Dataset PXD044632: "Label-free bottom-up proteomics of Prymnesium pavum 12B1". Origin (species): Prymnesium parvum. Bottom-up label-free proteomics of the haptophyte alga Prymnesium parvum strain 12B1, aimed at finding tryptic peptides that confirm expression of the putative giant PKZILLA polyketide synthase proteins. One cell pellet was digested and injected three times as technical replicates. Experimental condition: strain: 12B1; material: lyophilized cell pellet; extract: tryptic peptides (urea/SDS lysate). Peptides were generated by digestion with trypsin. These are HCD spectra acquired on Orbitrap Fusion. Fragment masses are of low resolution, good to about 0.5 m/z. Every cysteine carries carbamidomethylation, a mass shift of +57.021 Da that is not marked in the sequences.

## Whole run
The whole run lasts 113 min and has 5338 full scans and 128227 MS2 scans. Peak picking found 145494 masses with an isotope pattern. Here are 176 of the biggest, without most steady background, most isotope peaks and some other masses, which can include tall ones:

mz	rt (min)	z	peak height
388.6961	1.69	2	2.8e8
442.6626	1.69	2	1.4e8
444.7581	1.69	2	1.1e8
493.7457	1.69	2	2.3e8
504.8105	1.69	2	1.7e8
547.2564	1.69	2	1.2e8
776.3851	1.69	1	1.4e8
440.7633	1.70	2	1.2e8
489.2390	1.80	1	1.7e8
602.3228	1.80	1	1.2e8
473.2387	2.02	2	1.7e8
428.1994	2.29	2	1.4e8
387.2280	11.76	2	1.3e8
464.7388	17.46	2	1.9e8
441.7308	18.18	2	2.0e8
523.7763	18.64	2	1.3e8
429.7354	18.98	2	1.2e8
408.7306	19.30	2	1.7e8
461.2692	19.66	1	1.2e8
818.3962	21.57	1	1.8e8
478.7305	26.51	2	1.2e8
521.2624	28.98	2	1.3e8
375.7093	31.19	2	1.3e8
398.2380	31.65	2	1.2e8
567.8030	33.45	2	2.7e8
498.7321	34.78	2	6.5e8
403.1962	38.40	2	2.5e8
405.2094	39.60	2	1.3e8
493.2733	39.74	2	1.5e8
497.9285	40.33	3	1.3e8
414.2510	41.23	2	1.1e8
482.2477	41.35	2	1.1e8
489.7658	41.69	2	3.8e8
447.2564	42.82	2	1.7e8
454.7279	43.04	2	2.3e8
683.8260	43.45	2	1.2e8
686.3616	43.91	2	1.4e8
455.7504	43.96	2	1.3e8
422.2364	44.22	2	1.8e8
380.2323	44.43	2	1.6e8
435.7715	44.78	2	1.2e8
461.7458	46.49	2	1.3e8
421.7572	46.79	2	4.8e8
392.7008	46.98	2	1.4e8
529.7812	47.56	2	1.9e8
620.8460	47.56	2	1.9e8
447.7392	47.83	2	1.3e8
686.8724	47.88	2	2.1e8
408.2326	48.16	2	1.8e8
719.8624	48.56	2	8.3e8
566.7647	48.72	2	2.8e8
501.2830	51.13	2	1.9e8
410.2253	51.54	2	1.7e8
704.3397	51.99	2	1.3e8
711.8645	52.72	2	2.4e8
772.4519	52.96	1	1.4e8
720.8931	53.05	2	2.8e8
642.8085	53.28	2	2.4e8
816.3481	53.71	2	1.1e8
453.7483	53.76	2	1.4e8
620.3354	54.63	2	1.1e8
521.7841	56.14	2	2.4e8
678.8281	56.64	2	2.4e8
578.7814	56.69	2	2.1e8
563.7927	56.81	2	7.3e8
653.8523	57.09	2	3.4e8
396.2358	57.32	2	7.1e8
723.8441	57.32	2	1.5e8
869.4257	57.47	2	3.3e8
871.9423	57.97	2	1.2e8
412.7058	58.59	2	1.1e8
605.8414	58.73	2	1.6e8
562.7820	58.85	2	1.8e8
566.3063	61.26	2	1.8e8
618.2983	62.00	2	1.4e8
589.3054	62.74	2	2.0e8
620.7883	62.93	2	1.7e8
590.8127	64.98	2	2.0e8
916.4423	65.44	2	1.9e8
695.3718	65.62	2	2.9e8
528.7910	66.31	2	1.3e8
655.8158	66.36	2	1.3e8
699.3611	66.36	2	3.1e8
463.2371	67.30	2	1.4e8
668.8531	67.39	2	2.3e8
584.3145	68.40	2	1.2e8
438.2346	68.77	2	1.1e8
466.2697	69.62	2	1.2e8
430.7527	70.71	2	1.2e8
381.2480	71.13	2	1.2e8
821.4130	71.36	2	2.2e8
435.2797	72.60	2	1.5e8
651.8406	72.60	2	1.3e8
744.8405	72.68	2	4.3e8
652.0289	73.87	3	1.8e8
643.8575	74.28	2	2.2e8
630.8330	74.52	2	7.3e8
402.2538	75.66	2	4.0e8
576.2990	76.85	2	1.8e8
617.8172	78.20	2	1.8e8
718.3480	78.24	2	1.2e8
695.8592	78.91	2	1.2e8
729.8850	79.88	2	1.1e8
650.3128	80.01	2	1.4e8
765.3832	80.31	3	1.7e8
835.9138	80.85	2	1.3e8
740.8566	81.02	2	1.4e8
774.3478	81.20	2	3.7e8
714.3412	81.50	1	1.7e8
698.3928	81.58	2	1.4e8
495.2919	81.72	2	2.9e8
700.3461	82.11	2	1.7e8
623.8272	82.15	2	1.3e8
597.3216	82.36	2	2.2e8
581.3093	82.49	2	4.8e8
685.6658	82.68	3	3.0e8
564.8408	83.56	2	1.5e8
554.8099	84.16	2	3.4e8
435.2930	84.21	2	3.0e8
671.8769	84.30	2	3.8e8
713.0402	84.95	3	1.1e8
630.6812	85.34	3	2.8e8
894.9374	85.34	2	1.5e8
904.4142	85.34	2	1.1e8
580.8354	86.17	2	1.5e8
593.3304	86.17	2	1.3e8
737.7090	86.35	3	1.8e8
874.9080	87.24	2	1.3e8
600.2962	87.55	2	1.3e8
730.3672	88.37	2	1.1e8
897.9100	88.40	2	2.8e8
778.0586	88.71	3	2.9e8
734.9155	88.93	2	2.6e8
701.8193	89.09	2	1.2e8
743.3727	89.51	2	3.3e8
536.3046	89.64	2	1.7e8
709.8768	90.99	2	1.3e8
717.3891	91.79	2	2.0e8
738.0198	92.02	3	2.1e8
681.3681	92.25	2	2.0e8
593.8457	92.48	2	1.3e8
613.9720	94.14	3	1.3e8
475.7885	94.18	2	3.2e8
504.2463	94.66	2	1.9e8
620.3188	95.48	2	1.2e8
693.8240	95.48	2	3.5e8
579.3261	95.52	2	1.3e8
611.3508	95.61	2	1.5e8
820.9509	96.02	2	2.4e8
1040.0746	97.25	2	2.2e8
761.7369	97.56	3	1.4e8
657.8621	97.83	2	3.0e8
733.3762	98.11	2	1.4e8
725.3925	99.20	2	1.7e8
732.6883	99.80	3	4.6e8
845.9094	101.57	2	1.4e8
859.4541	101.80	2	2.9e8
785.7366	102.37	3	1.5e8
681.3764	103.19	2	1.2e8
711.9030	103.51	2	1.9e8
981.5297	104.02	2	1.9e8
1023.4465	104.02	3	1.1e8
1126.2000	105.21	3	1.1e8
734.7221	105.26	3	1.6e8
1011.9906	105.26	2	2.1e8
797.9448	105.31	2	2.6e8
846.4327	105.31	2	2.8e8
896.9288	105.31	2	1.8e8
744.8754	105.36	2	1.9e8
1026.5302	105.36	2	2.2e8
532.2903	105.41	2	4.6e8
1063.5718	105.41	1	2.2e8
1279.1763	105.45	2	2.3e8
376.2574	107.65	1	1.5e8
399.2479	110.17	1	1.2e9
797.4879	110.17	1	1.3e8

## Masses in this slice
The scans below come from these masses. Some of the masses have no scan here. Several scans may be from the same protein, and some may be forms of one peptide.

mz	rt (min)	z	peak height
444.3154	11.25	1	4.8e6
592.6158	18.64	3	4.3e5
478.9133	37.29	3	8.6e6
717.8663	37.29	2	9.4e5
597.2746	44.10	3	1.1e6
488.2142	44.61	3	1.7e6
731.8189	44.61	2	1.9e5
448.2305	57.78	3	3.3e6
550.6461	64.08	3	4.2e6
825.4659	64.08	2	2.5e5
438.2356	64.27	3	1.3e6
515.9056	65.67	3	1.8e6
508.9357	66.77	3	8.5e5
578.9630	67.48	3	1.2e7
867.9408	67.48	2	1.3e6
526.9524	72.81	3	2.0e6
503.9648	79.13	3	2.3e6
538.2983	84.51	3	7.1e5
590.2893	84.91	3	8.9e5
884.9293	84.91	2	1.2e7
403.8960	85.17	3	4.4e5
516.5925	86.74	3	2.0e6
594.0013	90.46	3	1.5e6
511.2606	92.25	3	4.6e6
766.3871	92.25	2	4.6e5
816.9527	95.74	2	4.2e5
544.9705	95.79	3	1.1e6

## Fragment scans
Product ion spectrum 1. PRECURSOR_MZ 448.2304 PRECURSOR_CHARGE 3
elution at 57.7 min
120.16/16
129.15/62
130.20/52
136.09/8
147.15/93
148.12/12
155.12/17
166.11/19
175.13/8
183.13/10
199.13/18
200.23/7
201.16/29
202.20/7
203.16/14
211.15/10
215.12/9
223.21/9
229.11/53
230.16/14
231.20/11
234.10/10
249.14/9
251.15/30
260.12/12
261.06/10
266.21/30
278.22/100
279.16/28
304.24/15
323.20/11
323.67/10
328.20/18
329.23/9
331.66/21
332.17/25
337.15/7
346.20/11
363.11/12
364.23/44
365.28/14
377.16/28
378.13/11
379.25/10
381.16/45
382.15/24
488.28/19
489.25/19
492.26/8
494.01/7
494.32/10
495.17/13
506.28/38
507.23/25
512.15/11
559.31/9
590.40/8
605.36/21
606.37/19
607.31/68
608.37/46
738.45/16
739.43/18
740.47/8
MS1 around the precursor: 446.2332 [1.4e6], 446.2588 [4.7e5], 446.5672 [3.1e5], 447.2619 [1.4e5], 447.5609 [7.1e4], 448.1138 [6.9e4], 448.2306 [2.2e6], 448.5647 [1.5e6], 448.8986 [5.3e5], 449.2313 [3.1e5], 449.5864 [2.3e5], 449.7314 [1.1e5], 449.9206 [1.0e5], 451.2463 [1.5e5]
Sequences that fit:
1. LIHQDMVEVMK - very high, 98%
Protein: NAD(P) transhydrogenase, mitochondrial (AB1Y20_018514, A0AB34JNV4)
Annotation: 129.15 = y1-H2O, 147.15 = y1, 260.12 = y2-H2O, 278.22 = y2, 304.24 = b5 2+, 346.20 = b3-H2O, 364.23 = b3, 365.28 = b3 M+1, 377.16 = y3, 488.28 = y4-H2O, 489.25 = y4-NH3, 492.26 = b4, 506.28 = y4, 605.36 = y5, 607.31 = b5, 738.45 = b6

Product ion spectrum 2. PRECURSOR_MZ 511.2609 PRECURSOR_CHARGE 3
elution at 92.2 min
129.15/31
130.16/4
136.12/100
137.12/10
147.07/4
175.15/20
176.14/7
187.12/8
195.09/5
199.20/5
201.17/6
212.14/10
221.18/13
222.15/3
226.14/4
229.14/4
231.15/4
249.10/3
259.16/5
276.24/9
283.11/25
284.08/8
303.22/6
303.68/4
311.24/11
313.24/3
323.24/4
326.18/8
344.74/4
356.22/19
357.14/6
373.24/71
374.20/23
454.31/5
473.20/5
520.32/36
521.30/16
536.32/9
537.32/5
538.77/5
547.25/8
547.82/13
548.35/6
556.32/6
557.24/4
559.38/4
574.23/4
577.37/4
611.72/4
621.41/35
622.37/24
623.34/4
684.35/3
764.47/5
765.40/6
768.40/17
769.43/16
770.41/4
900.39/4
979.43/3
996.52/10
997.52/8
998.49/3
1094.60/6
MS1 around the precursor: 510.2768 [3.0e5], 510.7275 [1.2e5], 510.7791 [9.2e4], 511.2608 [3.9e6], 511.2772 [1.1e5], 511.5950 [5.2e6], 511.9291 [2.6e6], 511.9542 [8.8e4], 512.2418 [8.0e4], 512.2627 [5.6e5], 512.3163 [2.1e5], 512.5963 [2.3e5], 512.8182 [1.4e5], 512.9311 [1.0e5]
Sequences that fit:
1. YFKPPMFTFPTR - very high, 99%
Protein: GH16 domain-containing protein (AB1Y20_021127, A0AB34JIR1)
Annotation: 136.12 = immonium Y, 175.15 = y1, 187.12 = y3 2+, 259.16 = y2-NH3, 276.24 = y2, 283.11 = a2, 311.24 = b2 or y5 2+, 356.22 = y3-NH3, 357.14 = y3-NH3 M+1, 373.24 = y3, 374.20 = y3 M+1, 520.32 = y4, 521.30 = y4 M+1, 536.32 = b4, 547.25 = y9 2+, 621.41 = y5, 764.47 = b6, 768.40 = y6, 996.52 = y8

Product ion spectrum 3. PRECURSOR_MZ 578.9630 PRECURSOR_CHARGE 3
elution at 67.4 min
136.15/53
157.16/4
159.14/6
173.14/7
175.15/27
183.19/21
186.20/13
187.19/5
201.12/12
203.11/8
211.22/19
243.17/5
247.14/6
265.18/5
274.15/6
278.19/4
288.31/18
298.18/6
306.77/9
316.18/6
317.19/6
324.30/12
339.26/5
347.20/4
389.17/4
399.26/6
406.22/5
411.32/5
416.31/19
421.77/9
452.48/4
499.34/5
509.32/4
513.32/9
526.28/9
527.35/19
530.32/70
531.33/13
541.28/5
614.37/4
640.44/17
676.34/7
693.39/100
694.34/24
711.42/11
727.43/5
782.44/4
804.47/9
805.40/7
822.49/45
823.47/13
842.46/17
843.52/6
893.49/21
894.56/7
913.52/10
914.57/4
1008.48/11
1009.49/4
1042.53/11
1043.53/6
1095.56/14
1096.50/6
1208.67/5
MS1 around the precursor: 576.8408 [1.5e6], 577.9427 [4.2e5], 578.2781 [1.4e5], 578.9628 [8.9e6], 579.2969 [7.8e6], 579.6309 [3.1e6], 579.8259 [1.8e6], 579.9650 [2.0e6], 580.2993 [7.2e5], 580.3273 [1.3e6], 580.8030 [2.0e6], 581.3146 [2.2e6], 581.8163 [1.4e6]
Sequences that fit:
1. MGKPILSDAEYNQLR - very high, 99%
Protein: Uncharacterized protein (AB1Y20_013468, A0AB34IIT3)
Annotation: 136.15 = immonium Y, 157.16 = y1-H2O, 159.14 = b3 2+, 175.15 = y1, 288.31 = y2, 317.19 = b3, 347.20 = y5 2+, 399.26 = y3-NH3, 416.31 = y3, 421.77 = b8 2+, 499.34 = a5, 509.32 = b5-H2O, 527.35 = b5, 530.32 = y4, 531.33 = y4 M+1, 640.44 = b6, 676.34 = y5-NH3, 693.39 = y5, 694.34 = y5 M+1, 727.43 = b7, 804.47 = y6-H2O, 822.49 = y6, 823.47 = y6 M+1, 842.46 = b8, 843.52 = b8 M+1, 893.49 = y7, 894.56 = y7 M+1, 913.52 = b9, 914.57 = b9 M+1, 1008.48 = y8, 1009.49 = y8 M+1, 1042.53 = b10, 1043.53 = b10 M+1, 1095.56 = y9, 1096.50 = y9 M+1, 1208.67 = y10

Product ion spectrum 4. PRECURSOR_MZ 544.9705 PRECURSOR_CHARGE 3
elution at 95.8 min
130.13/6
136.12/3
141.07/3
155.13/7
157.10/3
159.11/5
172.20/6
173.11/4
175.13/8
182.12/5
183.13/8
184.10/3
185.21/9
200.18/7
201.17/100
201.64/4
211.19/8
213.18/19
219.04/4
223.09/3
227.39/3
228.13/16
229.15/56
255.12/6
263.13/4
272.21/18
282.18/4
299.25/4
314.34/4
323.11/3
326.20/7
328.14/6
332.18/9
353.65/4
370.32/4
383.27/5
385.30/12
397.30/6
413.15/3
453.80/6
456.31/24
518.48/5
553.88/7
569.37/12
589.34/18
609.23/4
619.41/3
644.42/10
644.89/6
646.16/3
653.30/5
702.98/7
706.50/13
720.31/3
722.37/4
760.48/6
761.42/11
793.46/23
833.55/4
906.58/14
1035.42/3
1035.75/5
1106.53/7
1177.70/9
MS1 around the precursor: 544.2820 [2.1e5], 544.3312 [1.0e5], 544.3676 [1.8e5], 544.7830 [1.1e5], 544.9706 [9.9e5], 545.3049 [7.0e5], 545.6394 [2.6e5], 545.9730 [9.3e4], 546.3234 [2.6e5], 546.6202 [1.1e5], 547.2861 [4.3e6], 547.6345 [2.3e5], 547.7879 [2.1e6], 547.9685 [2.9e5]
Sequences that fit:
1. DLVQAAELSHIALPR - very high, 99%
Protein: Uncharacterized protein (AB1Y20_007010, A0AB34J0L7)
Annotation: 157.10 = y1-H2O, 175.13 = y1, 201.17 = a2, 211.19 = b2-H2O, 229.15 = b2, 272.21 = y2, 328.14 = b3, 385.30 = y3, 397.30 = y7 2+, 453.80 = y8 2+, 456.31 = y4 or b4, 518.48 = y9 2+, 553.88 = y10 2+, 569.37 = y5, 589.34 = y11 2+ or b11 2+, 644.42 = y12-H2O 2+, 653.30 = y12 2+, 702.98 = y13 2+, 706.50 = y6, 793.46 = y7, 906.58 = y8, 1035.75 = y9, 1177.70 = y11 or b11

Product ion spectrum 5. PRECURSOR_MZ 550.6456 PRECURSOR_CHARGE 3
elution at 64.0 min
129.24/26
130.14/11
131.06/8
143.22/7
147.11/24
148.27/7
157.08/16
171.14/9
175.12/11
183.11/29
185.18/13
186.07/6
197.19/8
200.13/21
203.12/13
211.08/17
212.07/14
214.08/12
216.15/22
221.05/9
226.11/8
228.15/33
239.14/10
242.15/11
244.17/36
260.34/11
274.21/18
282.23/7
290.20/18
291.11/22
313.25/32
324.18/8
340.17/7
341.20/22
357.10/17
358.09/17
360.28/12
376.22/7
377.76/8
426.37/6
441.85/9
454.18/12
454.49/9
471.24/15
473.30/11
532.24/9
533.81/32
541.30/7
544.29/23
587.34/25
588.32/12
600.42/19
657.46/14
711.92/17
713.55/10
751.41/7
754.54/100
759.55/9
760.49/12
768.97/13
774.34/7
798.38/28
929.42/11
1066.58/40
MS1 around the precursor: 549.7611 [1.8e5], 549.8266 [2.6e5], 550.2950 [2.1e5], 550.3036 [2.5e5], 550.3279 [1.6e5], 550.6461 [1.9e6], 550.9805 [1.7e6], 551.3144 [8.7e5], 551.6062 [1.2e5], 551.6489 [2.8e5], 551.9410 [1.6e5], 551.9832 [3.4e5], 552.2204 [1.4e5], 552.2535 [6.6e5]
Sequences that fit:
1. LNENLPSKPLALANR - very high, 99%
Protein: NAD(P) transhydrogenase, mitochondrial (AB1Y20_018514, A0AB34JNV4)
Annotation: 157.08 = y1-H2O, 175.12 = y1, 200.13 = a2, 211.08 = b2-NH3, 228.15 = b2, 324.18 = y9 3+, 340.17 = b3-NH3, 357.10 = b3, 360.28 = y3, 377.76 = y7 2+, 441.85 = y8 2+, 454.18 = b4-NH3, 471.24 = b4, 473.30 = y4, 533.81 = y10 2+, 544.29 = y5, 657.46 = y6, 711.92 = y13 2+, 751.41 = b7-NH3, 754.54 = y7, 768.97 = y14 2+, 1066.58 = y10

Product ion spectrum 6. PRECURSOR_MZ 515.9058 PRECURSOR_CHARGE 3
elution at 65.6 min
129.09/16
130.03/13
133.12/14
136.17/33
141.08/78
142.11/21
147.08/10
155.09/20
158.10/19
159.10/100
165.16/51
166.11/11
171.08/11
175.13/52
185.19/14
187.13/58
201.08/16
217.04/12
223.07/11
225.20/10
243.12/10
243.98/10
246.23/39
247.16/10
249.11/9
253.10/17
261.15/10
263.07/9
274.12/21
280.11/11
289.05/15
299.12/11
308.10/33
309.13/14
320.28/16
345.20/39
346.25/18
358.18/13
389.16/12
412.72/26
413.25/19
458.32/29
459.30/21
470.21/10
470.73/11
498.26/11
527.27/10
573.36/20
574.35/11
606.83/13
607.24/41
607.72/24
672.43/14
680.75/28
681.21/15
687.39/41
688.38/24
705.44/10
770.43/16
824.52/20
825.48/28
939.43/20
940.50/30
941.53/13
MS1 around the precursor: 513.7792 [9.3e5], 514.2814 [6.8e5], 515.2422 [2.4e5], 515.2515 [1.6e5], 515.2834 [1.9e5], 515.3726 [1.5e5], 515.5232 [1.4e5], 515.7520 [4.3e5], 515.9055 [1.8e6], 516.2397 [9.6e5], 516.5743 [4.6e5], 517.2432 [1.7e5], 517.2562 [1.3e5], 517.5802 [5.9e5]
Sequences that fit:
1. GEFCIDHNDIAVR - very high, 99%
Protein: NAD(P) transhydrogenase, mitochondrial (AB1Y20_018514, A0AB34JNV4)
Annotation: 158.10 = y1-NH3, 159.10 = a2, 175.13 = y1, 187.13 = b2, 274.12 = y2, 345.20 = y3, 412.72 = y7 2+, 458.32 = y4, 470.73 = y8 2+, 527.27 = y9 2+, 573.36 = y5, 606.83 = y10 2+, 607.24 = b5, 687.39 = y6, 688.38 = y6 M+1, 824.52 = y7, 939.43 = y8

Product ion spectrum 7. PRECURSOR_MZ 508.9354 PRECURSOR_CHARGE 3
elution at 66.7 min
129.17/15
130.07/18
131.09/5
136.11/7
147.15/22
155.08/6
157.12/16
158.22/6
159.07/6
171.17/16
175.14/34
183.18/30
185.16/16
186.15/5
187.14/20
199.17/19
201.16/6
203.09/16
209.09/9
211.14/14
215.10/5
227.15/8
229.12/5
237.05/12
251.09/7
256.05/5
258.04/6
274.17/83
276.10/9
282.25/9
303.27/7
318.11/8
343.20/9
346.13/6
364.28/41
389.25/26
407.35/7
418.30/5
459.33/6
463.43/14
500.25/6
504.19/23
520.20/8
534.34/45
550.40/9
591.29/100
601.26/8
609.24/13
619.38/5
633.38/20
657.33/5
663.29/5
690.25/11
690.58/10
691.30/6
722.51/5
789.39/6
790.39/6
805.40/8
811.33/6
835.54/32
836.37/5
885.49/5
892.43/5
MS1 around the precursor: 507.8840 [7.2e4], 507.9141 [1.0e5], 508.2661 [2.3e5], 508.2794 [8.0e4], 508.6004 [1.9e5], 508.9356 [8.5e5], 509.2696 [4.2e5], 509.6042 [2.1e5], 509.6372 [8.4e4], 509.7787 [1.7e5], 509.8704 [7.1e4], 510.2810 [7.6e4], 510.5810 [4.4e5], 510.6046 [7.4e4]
Sequences that fit:
1. LLHVAVSDVSDDVR - very high, 99%
Protein: 26S proteasome regulatory subunit RPN2 C-terminal domain-containing protein (AB1Y20_019480, A0AB34JV60)
Annotation: 157.12 = y1-H2O, 175.14 = y1, 199.17 = a2, 209.09 = b2-H2O, 227.15 = b2, 274.17 = y2, 364.28 = b3, 389.25 = y3, 418.30 = b8 2+, 463.43 = b4, 504.19 = y4, 534.34 = b5, 591.29 = y5, 633.38 = b6, 690.25 = y6, 805.40 = y7, 835.54 = b8, 836.37 = b8 M+1, 892.43 = y8

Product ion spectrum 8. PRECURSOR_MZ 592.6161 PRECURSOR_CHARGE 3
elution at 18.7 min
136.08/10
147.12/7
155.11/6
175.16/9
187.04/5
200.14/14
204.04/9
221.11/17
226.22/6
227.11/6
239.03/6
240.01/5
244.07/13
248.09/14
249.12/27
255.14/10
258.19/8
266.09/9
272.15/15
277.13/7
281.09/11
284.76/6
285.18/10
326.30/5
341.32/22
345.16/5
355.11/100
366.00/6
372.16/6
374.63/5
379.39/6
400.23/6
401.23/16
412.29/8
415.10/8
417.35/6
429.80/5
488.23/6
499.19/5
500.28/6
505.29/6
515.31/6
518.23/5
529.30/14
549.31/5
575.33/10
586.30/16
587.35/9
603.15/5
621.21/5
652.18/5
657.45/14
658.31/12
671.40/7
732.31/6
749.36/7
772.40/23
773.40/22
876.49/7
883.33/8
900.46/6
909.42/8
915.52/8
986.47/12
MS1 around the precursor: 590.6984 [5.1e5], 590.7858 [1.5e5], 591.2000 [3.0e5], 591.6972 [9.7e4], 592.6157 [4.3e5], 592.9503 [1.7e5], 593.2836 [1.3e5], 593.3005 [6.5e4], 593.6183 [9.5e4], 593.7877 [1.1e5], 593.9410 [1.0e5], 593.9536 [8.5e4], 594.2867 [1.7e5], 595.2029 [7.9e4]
Sequences that fit:
1. QHPAADQQQDASVQPR - very high, 99%
Protein: Homeobox domain-containing protein (AB1Y20_021019, A0AB34JJ69)
Annotation: 175.16 = y1, 248.09 = b2-H2O, 249.12 = b2-NH3, 255.14 = y2-NH3, 266.09 = b2, 272.15 = y2, 345.16 = b3-H2O, 374.63 = b7 2+, 400.23 = y3, 488.23 = b5-NH3, 505.29 = b5, 586.30 = y5, 657.45 = y6, 772.40 = y7, 876.49 = b8, 900.46 = y8, 986.47 = b9-H2O

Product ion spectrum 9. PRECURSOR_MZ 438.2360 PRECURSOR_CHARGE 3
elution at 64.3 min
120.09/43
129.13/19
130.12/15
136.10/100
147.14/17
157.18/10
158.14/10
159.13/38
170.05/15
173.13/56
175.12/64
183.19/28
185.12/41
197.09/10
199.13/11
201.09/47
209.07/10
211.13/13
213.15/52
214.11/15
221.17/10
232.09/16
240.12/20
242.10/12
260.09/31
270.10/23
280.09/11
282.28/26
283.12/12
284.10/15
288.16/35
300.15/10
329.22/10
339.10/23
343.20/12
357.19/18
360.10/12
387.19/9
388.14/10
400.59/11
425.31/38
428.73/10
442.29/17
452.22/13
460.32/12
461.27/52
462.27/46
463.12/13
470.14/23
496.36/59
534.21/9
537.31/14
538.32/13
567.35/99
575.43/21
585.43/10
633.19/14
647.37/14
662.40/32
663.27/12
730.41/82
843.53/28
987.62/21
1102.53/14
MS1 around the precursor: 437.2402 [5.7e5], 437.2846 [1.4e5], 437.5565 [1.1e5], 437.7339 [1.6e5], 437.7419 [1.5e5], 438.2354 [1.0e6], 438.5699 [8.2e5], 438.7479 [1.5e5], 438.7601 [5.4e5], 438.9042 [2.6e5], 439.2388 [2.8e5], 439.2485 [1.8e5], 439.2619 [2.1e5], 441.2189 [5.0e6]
Sequences that fit:
1. LPDGSLYAAHLR - very high, 99%
Protein: Plant heme peroxidase family profile domain-containing protein (AB1Y20_023404, A0AB34JD47)
Annotation: 136.10 = immonium Y, 158.14 = y1-NH3, 175.12 = y1, 183.19 = a2, 211.13 = b2, 213.15 = y3 2+, 288.16 = y2, 425.31 = y3, 442.29 = a5, 452.22 = b5-H2O, 470.14 = b5, 496.36 = y4, 567.35 = y5, 730.41 = y6, 843.53 = y7, 987.62 = y9, 1102.53 = y10

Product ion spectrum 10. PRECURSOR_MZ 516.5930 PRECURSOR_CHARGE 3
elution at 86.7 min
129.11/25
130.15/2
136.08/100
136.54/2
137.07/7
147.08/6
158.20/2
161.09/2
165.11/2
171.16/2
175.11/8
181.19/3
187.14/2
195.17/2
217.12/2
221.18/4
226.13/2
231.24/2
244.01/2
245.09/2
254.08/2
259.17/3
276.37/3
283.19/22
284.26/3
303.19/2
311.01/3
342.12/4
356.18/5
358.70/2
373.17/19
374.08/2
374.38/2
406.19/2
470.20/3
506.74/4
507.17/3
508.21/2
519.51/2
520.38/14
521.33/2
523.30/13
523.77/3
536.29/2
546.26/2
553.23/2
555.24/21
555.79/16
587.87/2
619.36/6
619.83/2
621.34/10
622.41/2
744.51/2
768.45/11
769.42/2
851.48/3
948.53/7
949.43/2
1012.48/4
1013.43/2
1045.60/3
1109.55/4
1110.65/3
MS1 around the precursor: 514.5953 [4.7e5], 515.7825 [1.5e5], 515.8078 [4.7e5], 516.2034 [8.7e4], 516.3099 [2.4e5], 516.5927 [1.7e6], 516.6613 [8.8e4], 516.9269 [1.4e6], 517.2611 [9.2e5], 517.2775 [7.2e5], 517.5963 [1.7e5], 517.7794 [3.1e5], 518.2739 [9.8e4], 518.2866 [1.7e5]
Compared with scan 2, this peptide measures about 16.00 Da heavier. The peaks in common include scan 2's b4, y1, y3, y3 2+, y4, y5 and y6. Moved by the same mass, divided by the ion's charge: scan 2's y8 to 1012.48, y9 2+ to 555.24.
Sequences that fit:
1. YFKPPM(ox)FTFPTR - very high, 99%
Protein: GH16 domain-containing protein (AB1Y20_021127, A0AB34JIR1)
Annotation: 136.08 = immonium Y, 175.11 = y1, 187.14 = y3 2+, 259.17 = y2-NH3, 283.19 = a2, 356.18 = y3-NH3, 373.17 = y3, 374.08 = y3 M+1, 506.74 = y8 2+, 520.38 = y4, 521.33 = y4 M+1, 536.29 = b4, 555.24 = y9 2+, 619.36 = y10 2+, 621.34 = y5, 622.41 = y5 M+1, 768.45 = y6, 769.42 = y6 M+1, 1012.48 = y8, 1013.43 = y8 M+1, 1109.55 = y9, 1110.65 = y9 M+1

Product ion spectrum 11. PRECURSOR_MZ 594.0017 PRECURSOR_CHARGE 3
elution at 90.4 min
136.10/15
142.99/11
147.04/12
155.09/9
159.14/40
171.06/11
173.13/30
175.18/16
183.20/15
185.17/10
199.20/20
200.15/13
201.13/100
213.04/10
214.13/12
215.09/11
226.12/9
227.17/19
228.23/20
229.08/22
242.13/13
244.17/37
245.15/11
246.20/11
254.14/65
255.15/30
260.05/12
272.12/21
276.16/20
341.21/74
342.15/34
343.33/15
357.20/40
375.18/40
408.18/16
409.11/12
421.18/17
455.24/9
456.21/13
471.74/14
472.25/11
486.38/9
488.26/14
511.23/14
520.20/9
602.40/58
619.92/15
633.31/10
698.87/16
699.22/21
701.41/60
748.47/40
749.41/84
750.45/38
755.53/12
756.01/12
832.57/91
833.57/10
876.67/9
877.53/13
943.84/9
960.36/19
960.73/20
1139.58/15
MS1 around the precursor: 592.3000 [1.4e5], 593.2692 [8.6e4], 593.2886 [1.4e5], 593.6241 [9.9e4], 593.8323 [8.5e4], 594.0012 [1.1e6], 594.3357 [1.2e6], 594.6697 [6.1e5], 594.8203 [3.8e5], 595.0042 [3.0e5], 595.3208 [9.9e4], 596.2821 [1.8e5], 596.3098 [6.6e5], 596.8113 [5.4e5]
Sequences that fit:
1. ASLLSAVDFKPPVNPPK - very high, 99%
Protein: Calnexin (AB1Y20_007633, A0AB34IVY3)
Annotation: 147.04 = y1, 159.14 = b2, 226.12 = y2-H2O, 227.17 = y2-NH3, 228.23 = y4 2+, 244.17 = y2, 254.14 = b3-H2O, 272.12 = b3, 341.21 = y3, 375.18 = y7 2+, 455.24 = y4, 472.25 = b5, 698.87 = y13 2+, 748.47 = y7, 876.67 = y8

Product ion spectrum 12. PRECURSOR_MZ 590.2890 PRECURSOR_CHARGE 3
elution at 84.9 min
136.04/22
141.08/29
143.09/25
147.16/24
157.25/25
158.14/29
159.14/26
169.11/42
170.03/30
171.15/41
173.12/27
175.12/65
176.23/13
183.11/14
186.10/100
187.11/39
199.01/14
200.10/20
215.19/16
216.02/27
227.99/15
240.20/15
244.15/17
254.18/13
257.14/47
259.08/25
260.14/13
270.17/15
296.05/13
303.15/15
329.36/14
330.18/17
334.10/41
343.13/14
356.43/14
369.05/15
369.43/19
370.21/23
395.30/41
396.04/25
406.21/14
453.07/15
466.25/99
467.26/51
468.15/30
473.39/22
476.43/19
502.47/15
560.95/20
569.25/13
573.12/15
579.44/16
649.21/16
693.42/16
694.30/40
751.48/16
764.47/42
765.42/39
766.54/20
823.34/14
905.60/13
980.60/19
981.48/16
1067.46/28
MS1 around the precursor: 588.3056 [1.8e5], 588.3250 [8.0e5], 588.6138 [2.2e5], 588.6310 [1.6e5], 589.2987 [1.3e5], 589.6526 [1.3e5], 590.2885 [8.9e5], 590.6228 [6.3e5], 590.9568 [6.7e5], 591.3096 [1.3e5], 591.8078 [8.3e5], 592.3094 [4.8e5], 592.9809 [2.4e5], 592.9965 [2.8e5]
Sequences that fit:
1. GQAFDALSSQANIAGYR - very high, 99%
Protein: NAD(P) transhydrogenase, mitochondrial (AB1Y20_018514, A0AB34JNV4)
Annotation: 136.04 = immonium Y, 158.14 = a2 or y1-NH3, 169.11 = b2-NH3, 175.12 = y1, 186.10 = b2, 257.14 = b3, 395.30 = y3, 396.04 = b8 2+, 466.25 = y4, 579.44 = y5, 693.42 = y6, 764.47 = y7

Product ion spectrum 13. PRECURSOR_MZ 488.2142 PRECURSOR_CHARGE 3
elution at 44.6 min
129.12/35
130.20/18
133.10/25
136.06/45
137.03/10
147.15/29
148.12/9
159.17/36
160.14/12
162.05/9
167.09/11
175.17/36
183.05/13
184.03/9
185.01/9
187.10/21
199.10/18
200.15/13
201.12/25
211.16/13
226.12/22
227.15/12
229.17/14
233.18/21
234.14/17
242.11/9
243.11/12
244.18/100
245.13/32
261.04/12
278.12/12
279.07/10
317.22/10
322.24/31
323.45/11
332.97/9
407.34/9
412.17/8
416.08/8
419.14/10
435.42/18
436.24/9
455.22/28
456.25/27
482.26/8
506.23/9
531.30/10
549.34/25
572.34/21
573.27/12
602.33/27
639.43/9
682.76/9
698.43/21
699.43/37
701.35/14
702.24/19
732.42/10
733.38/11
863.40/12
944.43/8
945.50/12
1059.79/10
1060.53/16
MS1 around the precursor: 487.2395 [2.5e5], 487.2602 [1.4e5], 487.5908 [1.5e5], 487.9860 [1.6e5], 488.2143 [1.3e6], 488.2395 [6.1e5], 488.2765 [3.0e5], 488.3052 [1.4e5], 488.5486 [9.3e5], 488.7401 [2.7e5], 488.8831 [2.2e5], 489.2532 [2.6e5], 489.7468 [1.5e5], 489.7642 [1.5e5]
Sequences that fit:
1. VSGCDNEEHLFR - very high, 99%
Protein: CHK kinase-like domain-containing protein (AB1Y20_002776, A0AB34JC41)
Annotation: 159.17 = a2, 175.17 = y1, 187.10 = b2, 226.12 = b3-H2O, 244.18 = b3, 317.22 = b6 2+, 322.24 = y2, 416.08 = y6 2+, 435.42 = y3, 482.26 = p-H2O 3+, 572.34 = y4, 701.35 = y5, 944.43 = y7

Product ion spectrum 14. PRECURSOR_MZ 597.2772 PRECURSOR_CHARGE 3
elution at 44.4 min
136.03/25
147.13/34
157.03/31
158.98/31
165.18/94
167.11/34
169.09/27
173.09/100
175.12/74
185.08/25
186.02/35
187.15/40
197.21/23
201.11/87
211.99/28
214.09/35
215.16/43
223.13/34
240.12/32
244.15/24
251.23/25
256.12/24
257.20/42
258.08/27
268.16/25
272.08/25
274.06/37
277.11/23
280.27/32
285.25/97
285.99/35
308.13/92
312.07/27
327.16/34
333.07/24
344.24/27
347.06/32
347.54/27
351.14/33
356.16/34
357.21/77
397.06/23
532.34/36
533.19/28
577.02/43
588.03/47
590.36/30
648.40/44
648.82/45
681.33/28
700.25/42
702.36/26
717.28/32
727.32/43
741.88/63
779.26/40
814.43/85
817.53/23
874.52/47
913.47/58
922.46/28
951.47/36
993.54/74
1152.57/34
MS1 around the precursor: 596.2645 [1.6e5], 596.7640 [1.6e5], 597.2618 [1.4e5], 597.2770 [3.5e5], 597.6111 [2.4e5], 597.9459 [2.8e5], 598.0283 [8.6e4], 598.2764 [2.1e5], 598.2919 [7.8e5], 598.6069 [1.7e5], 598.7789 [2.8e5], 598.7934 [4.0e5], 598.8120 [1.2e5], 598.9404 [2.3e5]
Sequences that fit:
1. FCGEGSPAAVSHGSISAR - very high, 99%
Protein: Mind bomb SH3 repeat domain-containing protein (AB1Y20_014274, A0AB34IEQ3)
Annotation: 167.11 = y3 2+, 175.12 = y1, 308.13 = b2, 333.07 = y3, 532.34 = b11 2+, 577.02 = y12 2+, 590.36 = y6, 648.82 = y14 2+, 717.28 = b7-H2O, 727.32 = y7, 741.88 = y16 2+, 814.43 = y8, 913.47 = y9, 1152.57 = y12

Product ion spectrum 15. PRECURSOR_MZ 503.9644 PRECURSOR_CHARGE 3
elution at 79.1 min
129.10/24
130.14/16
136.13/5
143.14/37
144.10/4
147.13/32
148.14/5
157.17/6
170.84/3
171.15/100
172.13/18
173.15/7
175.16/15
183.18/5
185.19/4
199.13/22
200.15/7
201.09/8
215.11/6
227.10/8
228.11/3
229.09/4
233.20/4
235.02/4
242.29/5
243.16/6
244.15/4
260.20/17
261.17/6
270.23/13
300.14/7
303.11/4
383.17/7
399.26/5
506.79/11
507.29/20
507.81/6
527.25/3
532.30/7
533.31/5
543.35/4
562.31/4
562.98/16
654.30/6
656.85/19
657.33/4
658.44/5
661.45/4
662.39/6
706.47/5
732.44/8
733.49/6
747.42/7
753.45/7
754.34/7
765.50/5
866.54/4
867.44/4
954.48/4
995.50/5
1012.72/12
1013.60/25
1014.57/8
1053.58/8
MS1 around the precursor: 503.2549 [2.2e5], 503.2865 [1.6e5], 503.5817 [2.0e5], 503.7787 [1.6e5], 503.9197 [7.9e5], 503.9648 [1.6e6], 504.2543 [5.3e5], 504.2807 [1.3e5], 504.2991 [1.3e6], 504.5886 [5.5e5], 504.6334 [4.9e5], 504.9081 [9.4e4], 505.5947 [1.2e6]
Sequences that fit:
1. VVGIEPEKDLAVLK - moderate, 75%
Protein: PDZ domain-containing protein (AB1Y20_000317, A0AB34K522), if the peptide is right
Annotation: 129.10 = y1-H2O, 147.13 = y1, 171.15 = a2, 199.13 = b2, 243.16 = y2-NH3, 260.20 = y2, 507.29 = y9 2+, 543.35 = y5, 656.85 = y12 2+, 658.44 = y6, 1012.72 = y9

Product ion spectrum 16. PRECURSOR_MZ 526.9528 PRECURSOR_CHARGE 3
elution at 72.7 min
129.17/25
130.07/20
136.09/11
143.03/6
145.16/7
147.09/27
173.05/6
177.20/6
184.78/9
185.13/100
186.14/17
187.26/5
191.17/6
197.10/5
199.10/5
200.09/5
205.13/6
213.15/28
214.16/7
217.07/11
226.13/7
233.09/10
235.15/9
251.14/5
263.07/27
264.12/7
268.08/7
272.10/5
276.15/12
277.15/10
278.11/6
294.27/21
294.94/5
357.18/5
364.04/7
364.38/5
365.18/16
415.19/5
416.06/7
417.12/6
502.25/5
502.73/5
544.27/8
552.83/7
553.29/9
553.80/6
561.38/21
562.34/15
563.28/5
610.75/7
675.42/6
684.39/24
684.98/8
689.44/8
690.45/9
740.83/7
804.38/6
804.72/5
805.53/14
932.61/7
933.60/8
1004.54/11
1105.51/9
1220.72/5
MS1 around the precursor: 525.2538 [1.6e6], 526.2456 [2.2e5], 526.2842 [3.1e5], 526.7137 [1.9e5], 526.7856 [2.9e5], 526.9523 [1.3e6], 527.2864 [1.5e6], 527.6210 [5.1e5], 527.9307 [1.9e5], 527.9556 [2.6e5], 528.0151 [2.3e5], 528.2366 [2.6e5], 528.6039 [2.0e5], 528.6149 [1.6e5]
Sequences that fit:
1. VLFDTAQDKPVAFK - very high, 99%
Protein: peptidylprolyl isomerase (AB1Y20_003347, A0AB34JBN2)
Annotation: 129.17 = y1-H2O, 147.09 = y1, 185.13 = a2, 213.15 = b2, 233.09 = y4 2+, 276.15 = y2-H2O, 294.27 = y2, 365.18 = y3, 502.25 = y9 2+, 553.29 = y10 2+, 561.38 = y5, 689.44 = y6, 804.38 = y7, 932.61 = y8

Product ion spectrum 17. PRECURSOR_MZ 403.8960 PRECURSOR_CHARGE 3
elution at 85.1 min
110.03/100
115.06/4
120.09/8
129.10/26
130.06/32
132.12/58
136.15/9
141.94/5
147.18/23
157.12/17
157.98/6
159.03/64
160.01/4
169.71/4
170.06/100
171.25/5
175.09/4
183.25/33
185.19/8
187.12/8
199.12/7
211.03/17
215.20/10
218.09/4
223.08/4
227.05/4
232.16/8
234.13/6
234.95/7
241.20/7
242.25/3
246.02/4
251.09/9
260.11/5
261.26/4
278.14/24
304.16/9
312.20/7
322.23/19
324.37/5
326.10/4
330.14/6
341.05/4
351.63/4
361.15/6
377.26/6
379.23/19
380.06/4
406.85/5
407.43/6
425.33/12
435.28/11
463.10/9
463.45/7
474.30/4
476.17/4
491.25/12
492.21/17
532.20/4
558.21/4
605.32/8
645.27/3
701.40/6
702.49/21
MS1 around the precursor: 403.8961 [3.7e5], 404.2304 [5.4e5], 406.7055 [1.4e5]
Sequences that fit:
1. WALHPLLTMK - very high, 99%
Protein: CHK kinase-like domain-containing protein (AB1Y20_002776, A0AB34JC41)
Annotation: 110.03 = immonium H, 129.10 = y1-H2O, 130.06 = y1-NH3 or b2 2+, 147.18 = y1, 159.03 = immonium W, 278.14 = y2, 379.23 = y3, 380.06 = y3 M+1, 474.30 = y4-H2O, 492.21 = y4, 702.49 = y6

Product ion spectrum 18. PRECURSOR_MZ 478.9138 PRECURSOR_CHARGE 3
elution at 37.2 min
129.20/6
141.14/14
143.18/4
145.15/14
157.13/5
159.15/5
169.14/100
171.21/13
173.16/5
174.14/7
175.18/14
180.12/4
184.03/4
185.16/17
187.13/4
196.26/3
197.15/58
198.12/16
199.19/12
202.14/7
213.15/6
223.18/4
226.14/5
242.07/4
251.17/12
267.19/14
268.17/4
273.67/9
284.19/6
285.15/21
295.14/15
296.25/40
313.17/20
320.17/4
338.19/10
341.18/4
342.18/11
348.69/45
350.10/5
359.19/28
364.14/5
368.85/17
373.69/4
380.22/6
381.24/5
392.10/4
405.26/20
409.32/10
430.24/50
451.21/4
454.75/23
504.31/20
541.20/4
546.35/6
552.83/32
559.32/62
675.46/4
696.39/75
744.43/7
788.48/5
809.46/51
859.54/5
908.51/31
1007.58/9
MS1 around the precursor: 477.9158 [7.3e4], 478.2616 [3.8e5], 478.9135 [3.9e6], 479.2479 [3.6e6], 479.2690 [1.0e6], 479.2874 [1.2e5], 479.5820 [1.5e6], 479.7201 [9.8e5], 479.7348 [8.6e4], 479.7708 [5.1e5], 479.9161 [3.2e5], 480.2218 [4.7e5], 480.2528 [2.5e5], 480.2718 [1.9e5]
Sequences that fit:
1. EGGSPVVLHEAPSR - very high, 99%
Protein: a variant or close relative of Uncharacterized protein (AB1Y20_013468, A0AB34IIT3)
Annotation: 157.13 = y1-H2O, 159.15 = a2, 169.14 = b2-H2O, 175.18 = y1, 180.12 = y3 2+, 187.13 = b2, 226.14 = b3-H2O, 313.17 = b4-H2O, 341.18 = y3-H2O, 342.18 = y3-NH3, 348.69 = y6 2+, 359.19 = y3, 405.26 = y7 2+, 430.24 = y4, 454.75 = y8 2+, 504.31 = y9 2+, 552.83 = y10 2+, 559.32 = y5, 696.39 = y6, 809.46 = y7, 908.51 = y8, 1007.58 = y9

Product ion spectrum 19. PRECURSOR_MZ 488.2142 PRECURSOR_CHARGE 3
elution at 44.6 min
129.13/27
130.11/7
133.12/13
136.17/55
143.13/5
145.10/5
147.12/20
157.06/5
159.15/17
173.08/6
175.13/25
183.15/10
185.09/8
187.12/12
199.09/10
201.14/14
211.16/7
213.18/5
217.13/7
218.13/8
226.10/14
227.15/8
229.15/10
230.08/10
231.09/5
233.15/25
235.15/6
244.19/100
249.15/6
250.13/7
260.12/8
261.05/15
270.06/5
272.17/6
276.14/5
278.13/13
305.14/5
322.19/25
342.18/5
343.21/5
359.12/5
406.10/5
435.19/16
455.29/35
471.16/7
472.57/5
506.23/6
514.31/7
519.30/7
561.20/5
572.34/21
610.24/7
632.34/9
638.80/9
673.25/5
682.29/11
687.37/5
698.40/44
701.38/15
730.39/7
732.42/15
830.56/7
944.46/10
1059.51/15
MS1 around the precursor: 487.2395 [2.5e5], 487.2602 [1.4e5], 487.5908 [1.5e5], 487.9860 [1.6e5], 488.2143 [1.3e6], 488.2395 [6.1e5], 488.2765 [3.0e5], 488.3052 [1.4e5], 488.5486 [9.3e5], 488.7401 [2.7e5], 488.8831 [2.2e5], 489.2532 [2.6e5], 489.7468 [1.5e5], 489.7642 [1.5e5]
The same precursor as scan 13 and at about the same time. The peaks in common include scan 13's b2, b3, y1, y2, y3, y4, y5 and y7.
Sequences that fit:
1. VSGCDNEEHLFR - very high, 99%
Protein: CHK kinase-like domain-containing protein (AB1Y20_002776, A0AB34JC41)
Annotation: 159.15 = a2, 175.13 = y1, 187.12 = b2, 218.13 = y3 2+, 226.10 = b3-H2O, 244.19 = b3, 305.14 = y2-NH3, 322.19 = y2, 435.19 = y3, 455.29 = y11 3+, 519.30 = b5, 572.34 = y4, 610.24 = y9 2+, 638.80 = y10 2+, 682.29 = y11 2+, 701.38 = y5, 830.56 = y6, 944.46 = y7, 1059.51 = y8

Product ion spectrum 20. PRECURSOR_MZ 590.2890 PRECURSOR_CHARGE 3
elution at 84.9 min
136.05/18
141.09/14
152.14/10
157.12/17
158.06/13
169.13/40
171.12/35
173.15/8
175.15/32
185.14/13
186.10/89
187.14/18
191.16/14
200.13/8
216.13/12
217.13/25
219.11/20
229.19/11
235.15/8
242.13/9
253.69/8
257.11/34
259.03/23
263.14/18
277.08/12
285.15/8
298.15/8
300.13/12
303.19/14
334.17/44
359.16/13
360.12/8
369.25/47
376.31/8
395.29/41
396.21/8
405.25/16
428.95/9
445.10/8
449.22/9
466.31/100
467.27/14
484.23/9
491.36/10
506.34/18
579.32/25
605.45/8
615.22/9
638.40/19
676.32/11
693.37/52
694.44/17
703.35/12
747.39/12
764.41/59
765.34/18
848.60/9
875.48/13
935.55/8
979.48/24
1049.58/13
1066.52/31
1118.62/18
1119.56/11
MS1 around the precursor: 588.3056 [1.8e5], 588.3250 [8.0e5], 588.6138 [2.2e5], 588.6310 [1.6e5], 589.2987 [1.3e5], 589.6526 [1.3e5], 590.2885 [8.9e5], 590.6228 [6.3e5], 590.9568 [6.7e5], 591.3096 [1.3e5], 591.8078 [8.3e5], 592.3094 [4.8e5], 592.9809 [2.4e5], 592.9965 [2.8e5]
The same precursor as scan 12 and at about the same time. The peaks in common include that scan's b2, b3, y1, y3, y4, y5, y6 and y7.
Sequences that fit:
1. GQAFDALSSQANIAGYR - very high, 99%
Protein: NAD(P) transhydrogenase, mitochondrial (AB1Y20_018514, A0AB34JNV4)
Annotation: 136.05 = immonium Y, 157.12 = y1-H2O, 175.15 = y1, 186.10 = b2, 229.19 = a3, 257.11 = b3, 376.31 = a4, 395.29 = y3, 396.21 = y3 M+1, 449.22 = y4-NH3, 466.31 = y4, 467.27 = y4 M+1, 579.32 = y5, 676.32 = y6-NH3, 693.37 = y6, 694.44 = y6 M+1, 703.35 = b7, 747.39 = y7-NH3, 764.41 = y7, 765.34 = y7 M+1, 875.48 = y8-NH3, 979.48 = y9, 1066.52 = y10

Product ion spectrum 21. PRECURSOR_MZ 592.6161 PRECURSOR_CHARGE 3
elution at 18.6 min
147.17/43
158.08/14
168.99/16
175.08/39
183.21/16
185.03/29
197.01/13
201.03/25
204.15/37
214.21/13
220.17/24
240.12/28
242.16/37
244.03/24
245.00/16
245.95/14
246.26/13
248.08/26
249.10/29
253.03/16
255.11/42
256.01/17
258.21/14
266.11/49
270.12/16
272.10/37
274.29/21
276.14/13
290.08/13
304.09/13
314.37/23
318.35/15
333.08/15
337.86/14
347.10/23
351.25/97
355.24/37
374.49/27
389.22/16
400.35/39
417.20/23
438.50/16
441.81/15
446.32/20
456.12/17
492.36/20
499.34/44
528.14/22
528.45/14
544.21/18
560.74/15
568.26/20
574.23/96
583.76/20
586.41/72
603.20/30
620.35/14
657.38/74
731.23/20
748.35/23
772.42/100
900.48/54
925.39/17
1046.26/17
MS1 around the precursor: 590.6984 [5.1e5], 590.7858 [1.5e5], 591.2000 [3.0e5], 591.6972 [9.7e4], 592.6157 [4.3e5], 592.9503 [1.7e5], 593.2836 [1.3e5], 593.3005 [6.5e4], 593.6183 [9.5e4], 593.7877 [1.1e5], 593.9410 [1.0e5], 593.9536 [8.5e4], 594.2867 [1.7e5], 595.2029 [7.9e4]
The same precursor as scan 8 and at about the same time. Shared peaks include scan 8's b2, y1, y2, y3, y5, y6, y7 and y8.
Sequences that fit:
1. QHPAADQQQDASVQPR - very high, 99%
Protein: Homeobox domain-containing protein (AB1Y20_021019, A0AB34JJ69)
Annotation: 158.08 = y1-NH3, 175.08 = y1, 249.10 = b2-NH3, 266.11 = b2, 272.10 = y2, 400.35 = y3, 417.20 = b4-NH3, 499.34 = y4, 560.74 = b10 2+, 586.41 = y5, 620.35 = b6, 657.38 = y6, 748.35 = b7, 772.42 = y7, 900.48 = y8

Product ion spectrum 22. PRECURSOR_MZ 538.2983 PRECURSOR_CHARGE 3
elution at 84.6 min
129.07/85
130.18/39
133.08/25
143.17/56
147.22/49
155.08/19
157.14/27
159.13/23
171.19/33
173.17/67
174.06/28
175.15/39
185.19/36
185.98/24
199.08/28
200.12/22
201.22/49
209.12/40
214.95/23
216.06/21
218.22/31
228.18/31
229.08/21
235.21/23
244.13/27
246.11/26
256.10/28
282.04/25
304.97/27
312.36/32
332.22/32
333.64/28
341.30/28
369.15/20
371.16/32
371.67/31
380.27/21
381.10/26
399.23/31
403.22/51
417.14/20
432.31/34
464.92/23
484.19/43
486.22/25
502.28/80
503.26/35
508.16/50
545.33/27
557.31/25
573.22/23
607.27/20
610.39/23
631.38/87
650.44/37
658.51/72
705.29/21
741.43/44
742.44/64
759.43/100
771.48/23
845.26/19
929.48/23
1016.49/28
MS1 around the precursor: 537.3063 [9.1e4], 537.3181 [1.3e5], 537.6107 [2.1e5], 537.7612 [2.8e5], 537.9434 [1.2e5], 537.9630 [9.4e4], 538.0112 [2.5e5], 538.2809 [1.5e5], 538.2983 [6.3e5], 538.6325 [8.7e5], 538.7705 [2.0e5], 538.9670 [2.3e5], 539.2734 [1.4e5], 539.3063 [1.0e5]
Sequences that fit:
1. PGTLDLSGIQDLAGKK - very high, 99%
Protein: Protein unc-45 homolog B (AB1Y20_006774, A0AB34IYR1)
Annotation: 129.07 = y1-H2O, 147.22 = y1, 155.08 = b2, 228.18 = a3, 256.10 = b3, 332.22 = y3, 369.15 = b4, 371.16 = b8 2+, 380.27 = y7 2+, 403.22 = y4, 484.19 = b5, 631.38 = y6, 741.43 = b8, 759.43 = y7, 929.48 = y9, 1016.49 = y10

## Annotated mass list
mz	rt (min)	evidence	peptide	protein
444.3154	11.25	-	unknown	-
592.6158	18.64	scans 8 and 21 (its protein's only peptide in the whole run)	QHPAADQQQDASVQPR	Homeobox domain-containing protein (A0AB34JJ69) (rests on one peptide)
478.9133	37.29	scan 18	EGGSPVVLHEAPSR	a variant or close relative of Uncharacterized protein (A0AB34IIT3)
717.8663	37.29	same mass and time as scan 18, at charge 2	EGGSPVVLHEAPSR	a variant or close relative of Uncharacterized protein (A0AB34IIT3)
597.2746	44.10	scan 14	FCGEGSPAAVSHGSISAR	Mind bomb SH3 repeat domain-containing protein (A0AB34IEQ3)
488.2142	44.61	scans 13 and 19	VSGCDNEEHLFR	CHK kinase-like domain-containing protein (A0AB34JC41)
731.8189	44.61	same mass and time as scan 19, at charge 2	VSGCDNEEHLFR	CHK kinase-like domain-containing protein (A0AB34JC41)
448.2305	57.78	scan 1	LIHQDMVEVMK	NAD(P) transhydrogenase, mitochondrial (A0AB34JNV4)
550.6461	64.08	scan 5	LNENLPSKPLALANR	NAD(P) transhydrogenase, mitochondrial (A0AB34JNV4)
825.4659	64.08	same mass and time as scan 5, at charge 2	LNENLPSKPLALANR	NAD(P) transhydrogenase, mitochondrial (A0AB34JNV4)
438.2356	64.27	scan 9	LPDGSLYAAHLR	Plant heme peroxidase family profile domain-containing protein (A0AB34JD47)
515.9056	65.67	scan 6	GEFCIDHNDIAVR	NAD(P) transhydrogenase, mitochondrial (A0AB34JNV4)
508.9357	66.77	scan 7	LLHVAVSDVSDDVR	26S proteasome regulatory subunit RPN2 C-terminal domain-containing protein (A0AB34JV60)
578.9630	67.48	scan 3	MGKPILSDAEYNQLR	Uncharacterized protein (A0AB34IIT3)
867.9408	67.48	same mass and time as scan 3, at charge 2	MGKPILSDAEYNQLR	Uncharacterized protein (A0AB34IIT3)
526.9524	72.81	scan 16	VLFDTAQDKPVAFK	peptidylprolyl isomerase (A0AB34JBN2)
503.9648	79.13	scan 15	VVGIEPEKDLAVLK (uncertain)	PDZ domain-containing protein (A0AB34K522), if the peptide is right
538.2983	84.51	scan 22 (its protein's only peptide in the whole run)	PGTLDLSGIQDLAGKK	Protein unc-45 homolog B (A0AB34IYR1) (rests on one peptide)
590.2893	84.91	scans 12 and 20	GQAFDALSSQANIAGYR	NAD(P) transhydrogenase, mitochondrial (A0AB34JNV4)
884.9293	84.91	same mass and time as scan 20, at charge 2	GQAFDALSSQANIAGYR	NAD(P) transhydrogenase, mitochondrial (A0AB34JNV4)
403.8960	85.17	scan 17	WALHPLLTMK	CHK kinase-like domain-containing protein (A0AB34JC41)
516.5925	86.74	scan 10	YFKPPM(ox)FTFPTR	GH16 domain-containing protein (A0AB34JIR1)
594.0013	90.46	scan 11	ASLLSAVDFKPPVNPPK	Calnexin (A0AB34IVY3)
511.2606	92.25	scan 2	YFKPPMFTFPTR	GH16 domain-containing protein (A0AB34JIR1)
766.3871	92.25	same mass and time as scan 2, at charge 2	YFKPPMFTFPTR	GH16 domain-containing protein (A0AB34JIR1)
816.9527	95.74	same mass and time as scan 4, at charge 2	DLVQAAELSHIALPR	Uncharacterized protein (A0AB34J0L7)
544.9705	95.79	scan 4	DLVQAAELSHIALPR	Uncharacterized protein (A0AB34J0L7)

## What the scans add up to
- Scans 1, 5, 6, 12 and 20: 4 peptides of NAD(P) transhydrogenase, mitochondrial (AB1Y20_018514, A0AB34JNV4). These scans cover residues 154-170, 296-306, 377-389 and 723-737 of its 1044 residues.
- Scans 3 and 18: 2 peptides of Uncharacterized protein (AB1Y20_013468, A0AB34IIT3) or of its close relatives.
- Scans 13, 17 and 19: 2 peptides of CHK kinase-like domain-containing protein (AB1Y20_002776, A0AB34JC41). These scans cover residues 234-245 and 269-278 of its 511 residues.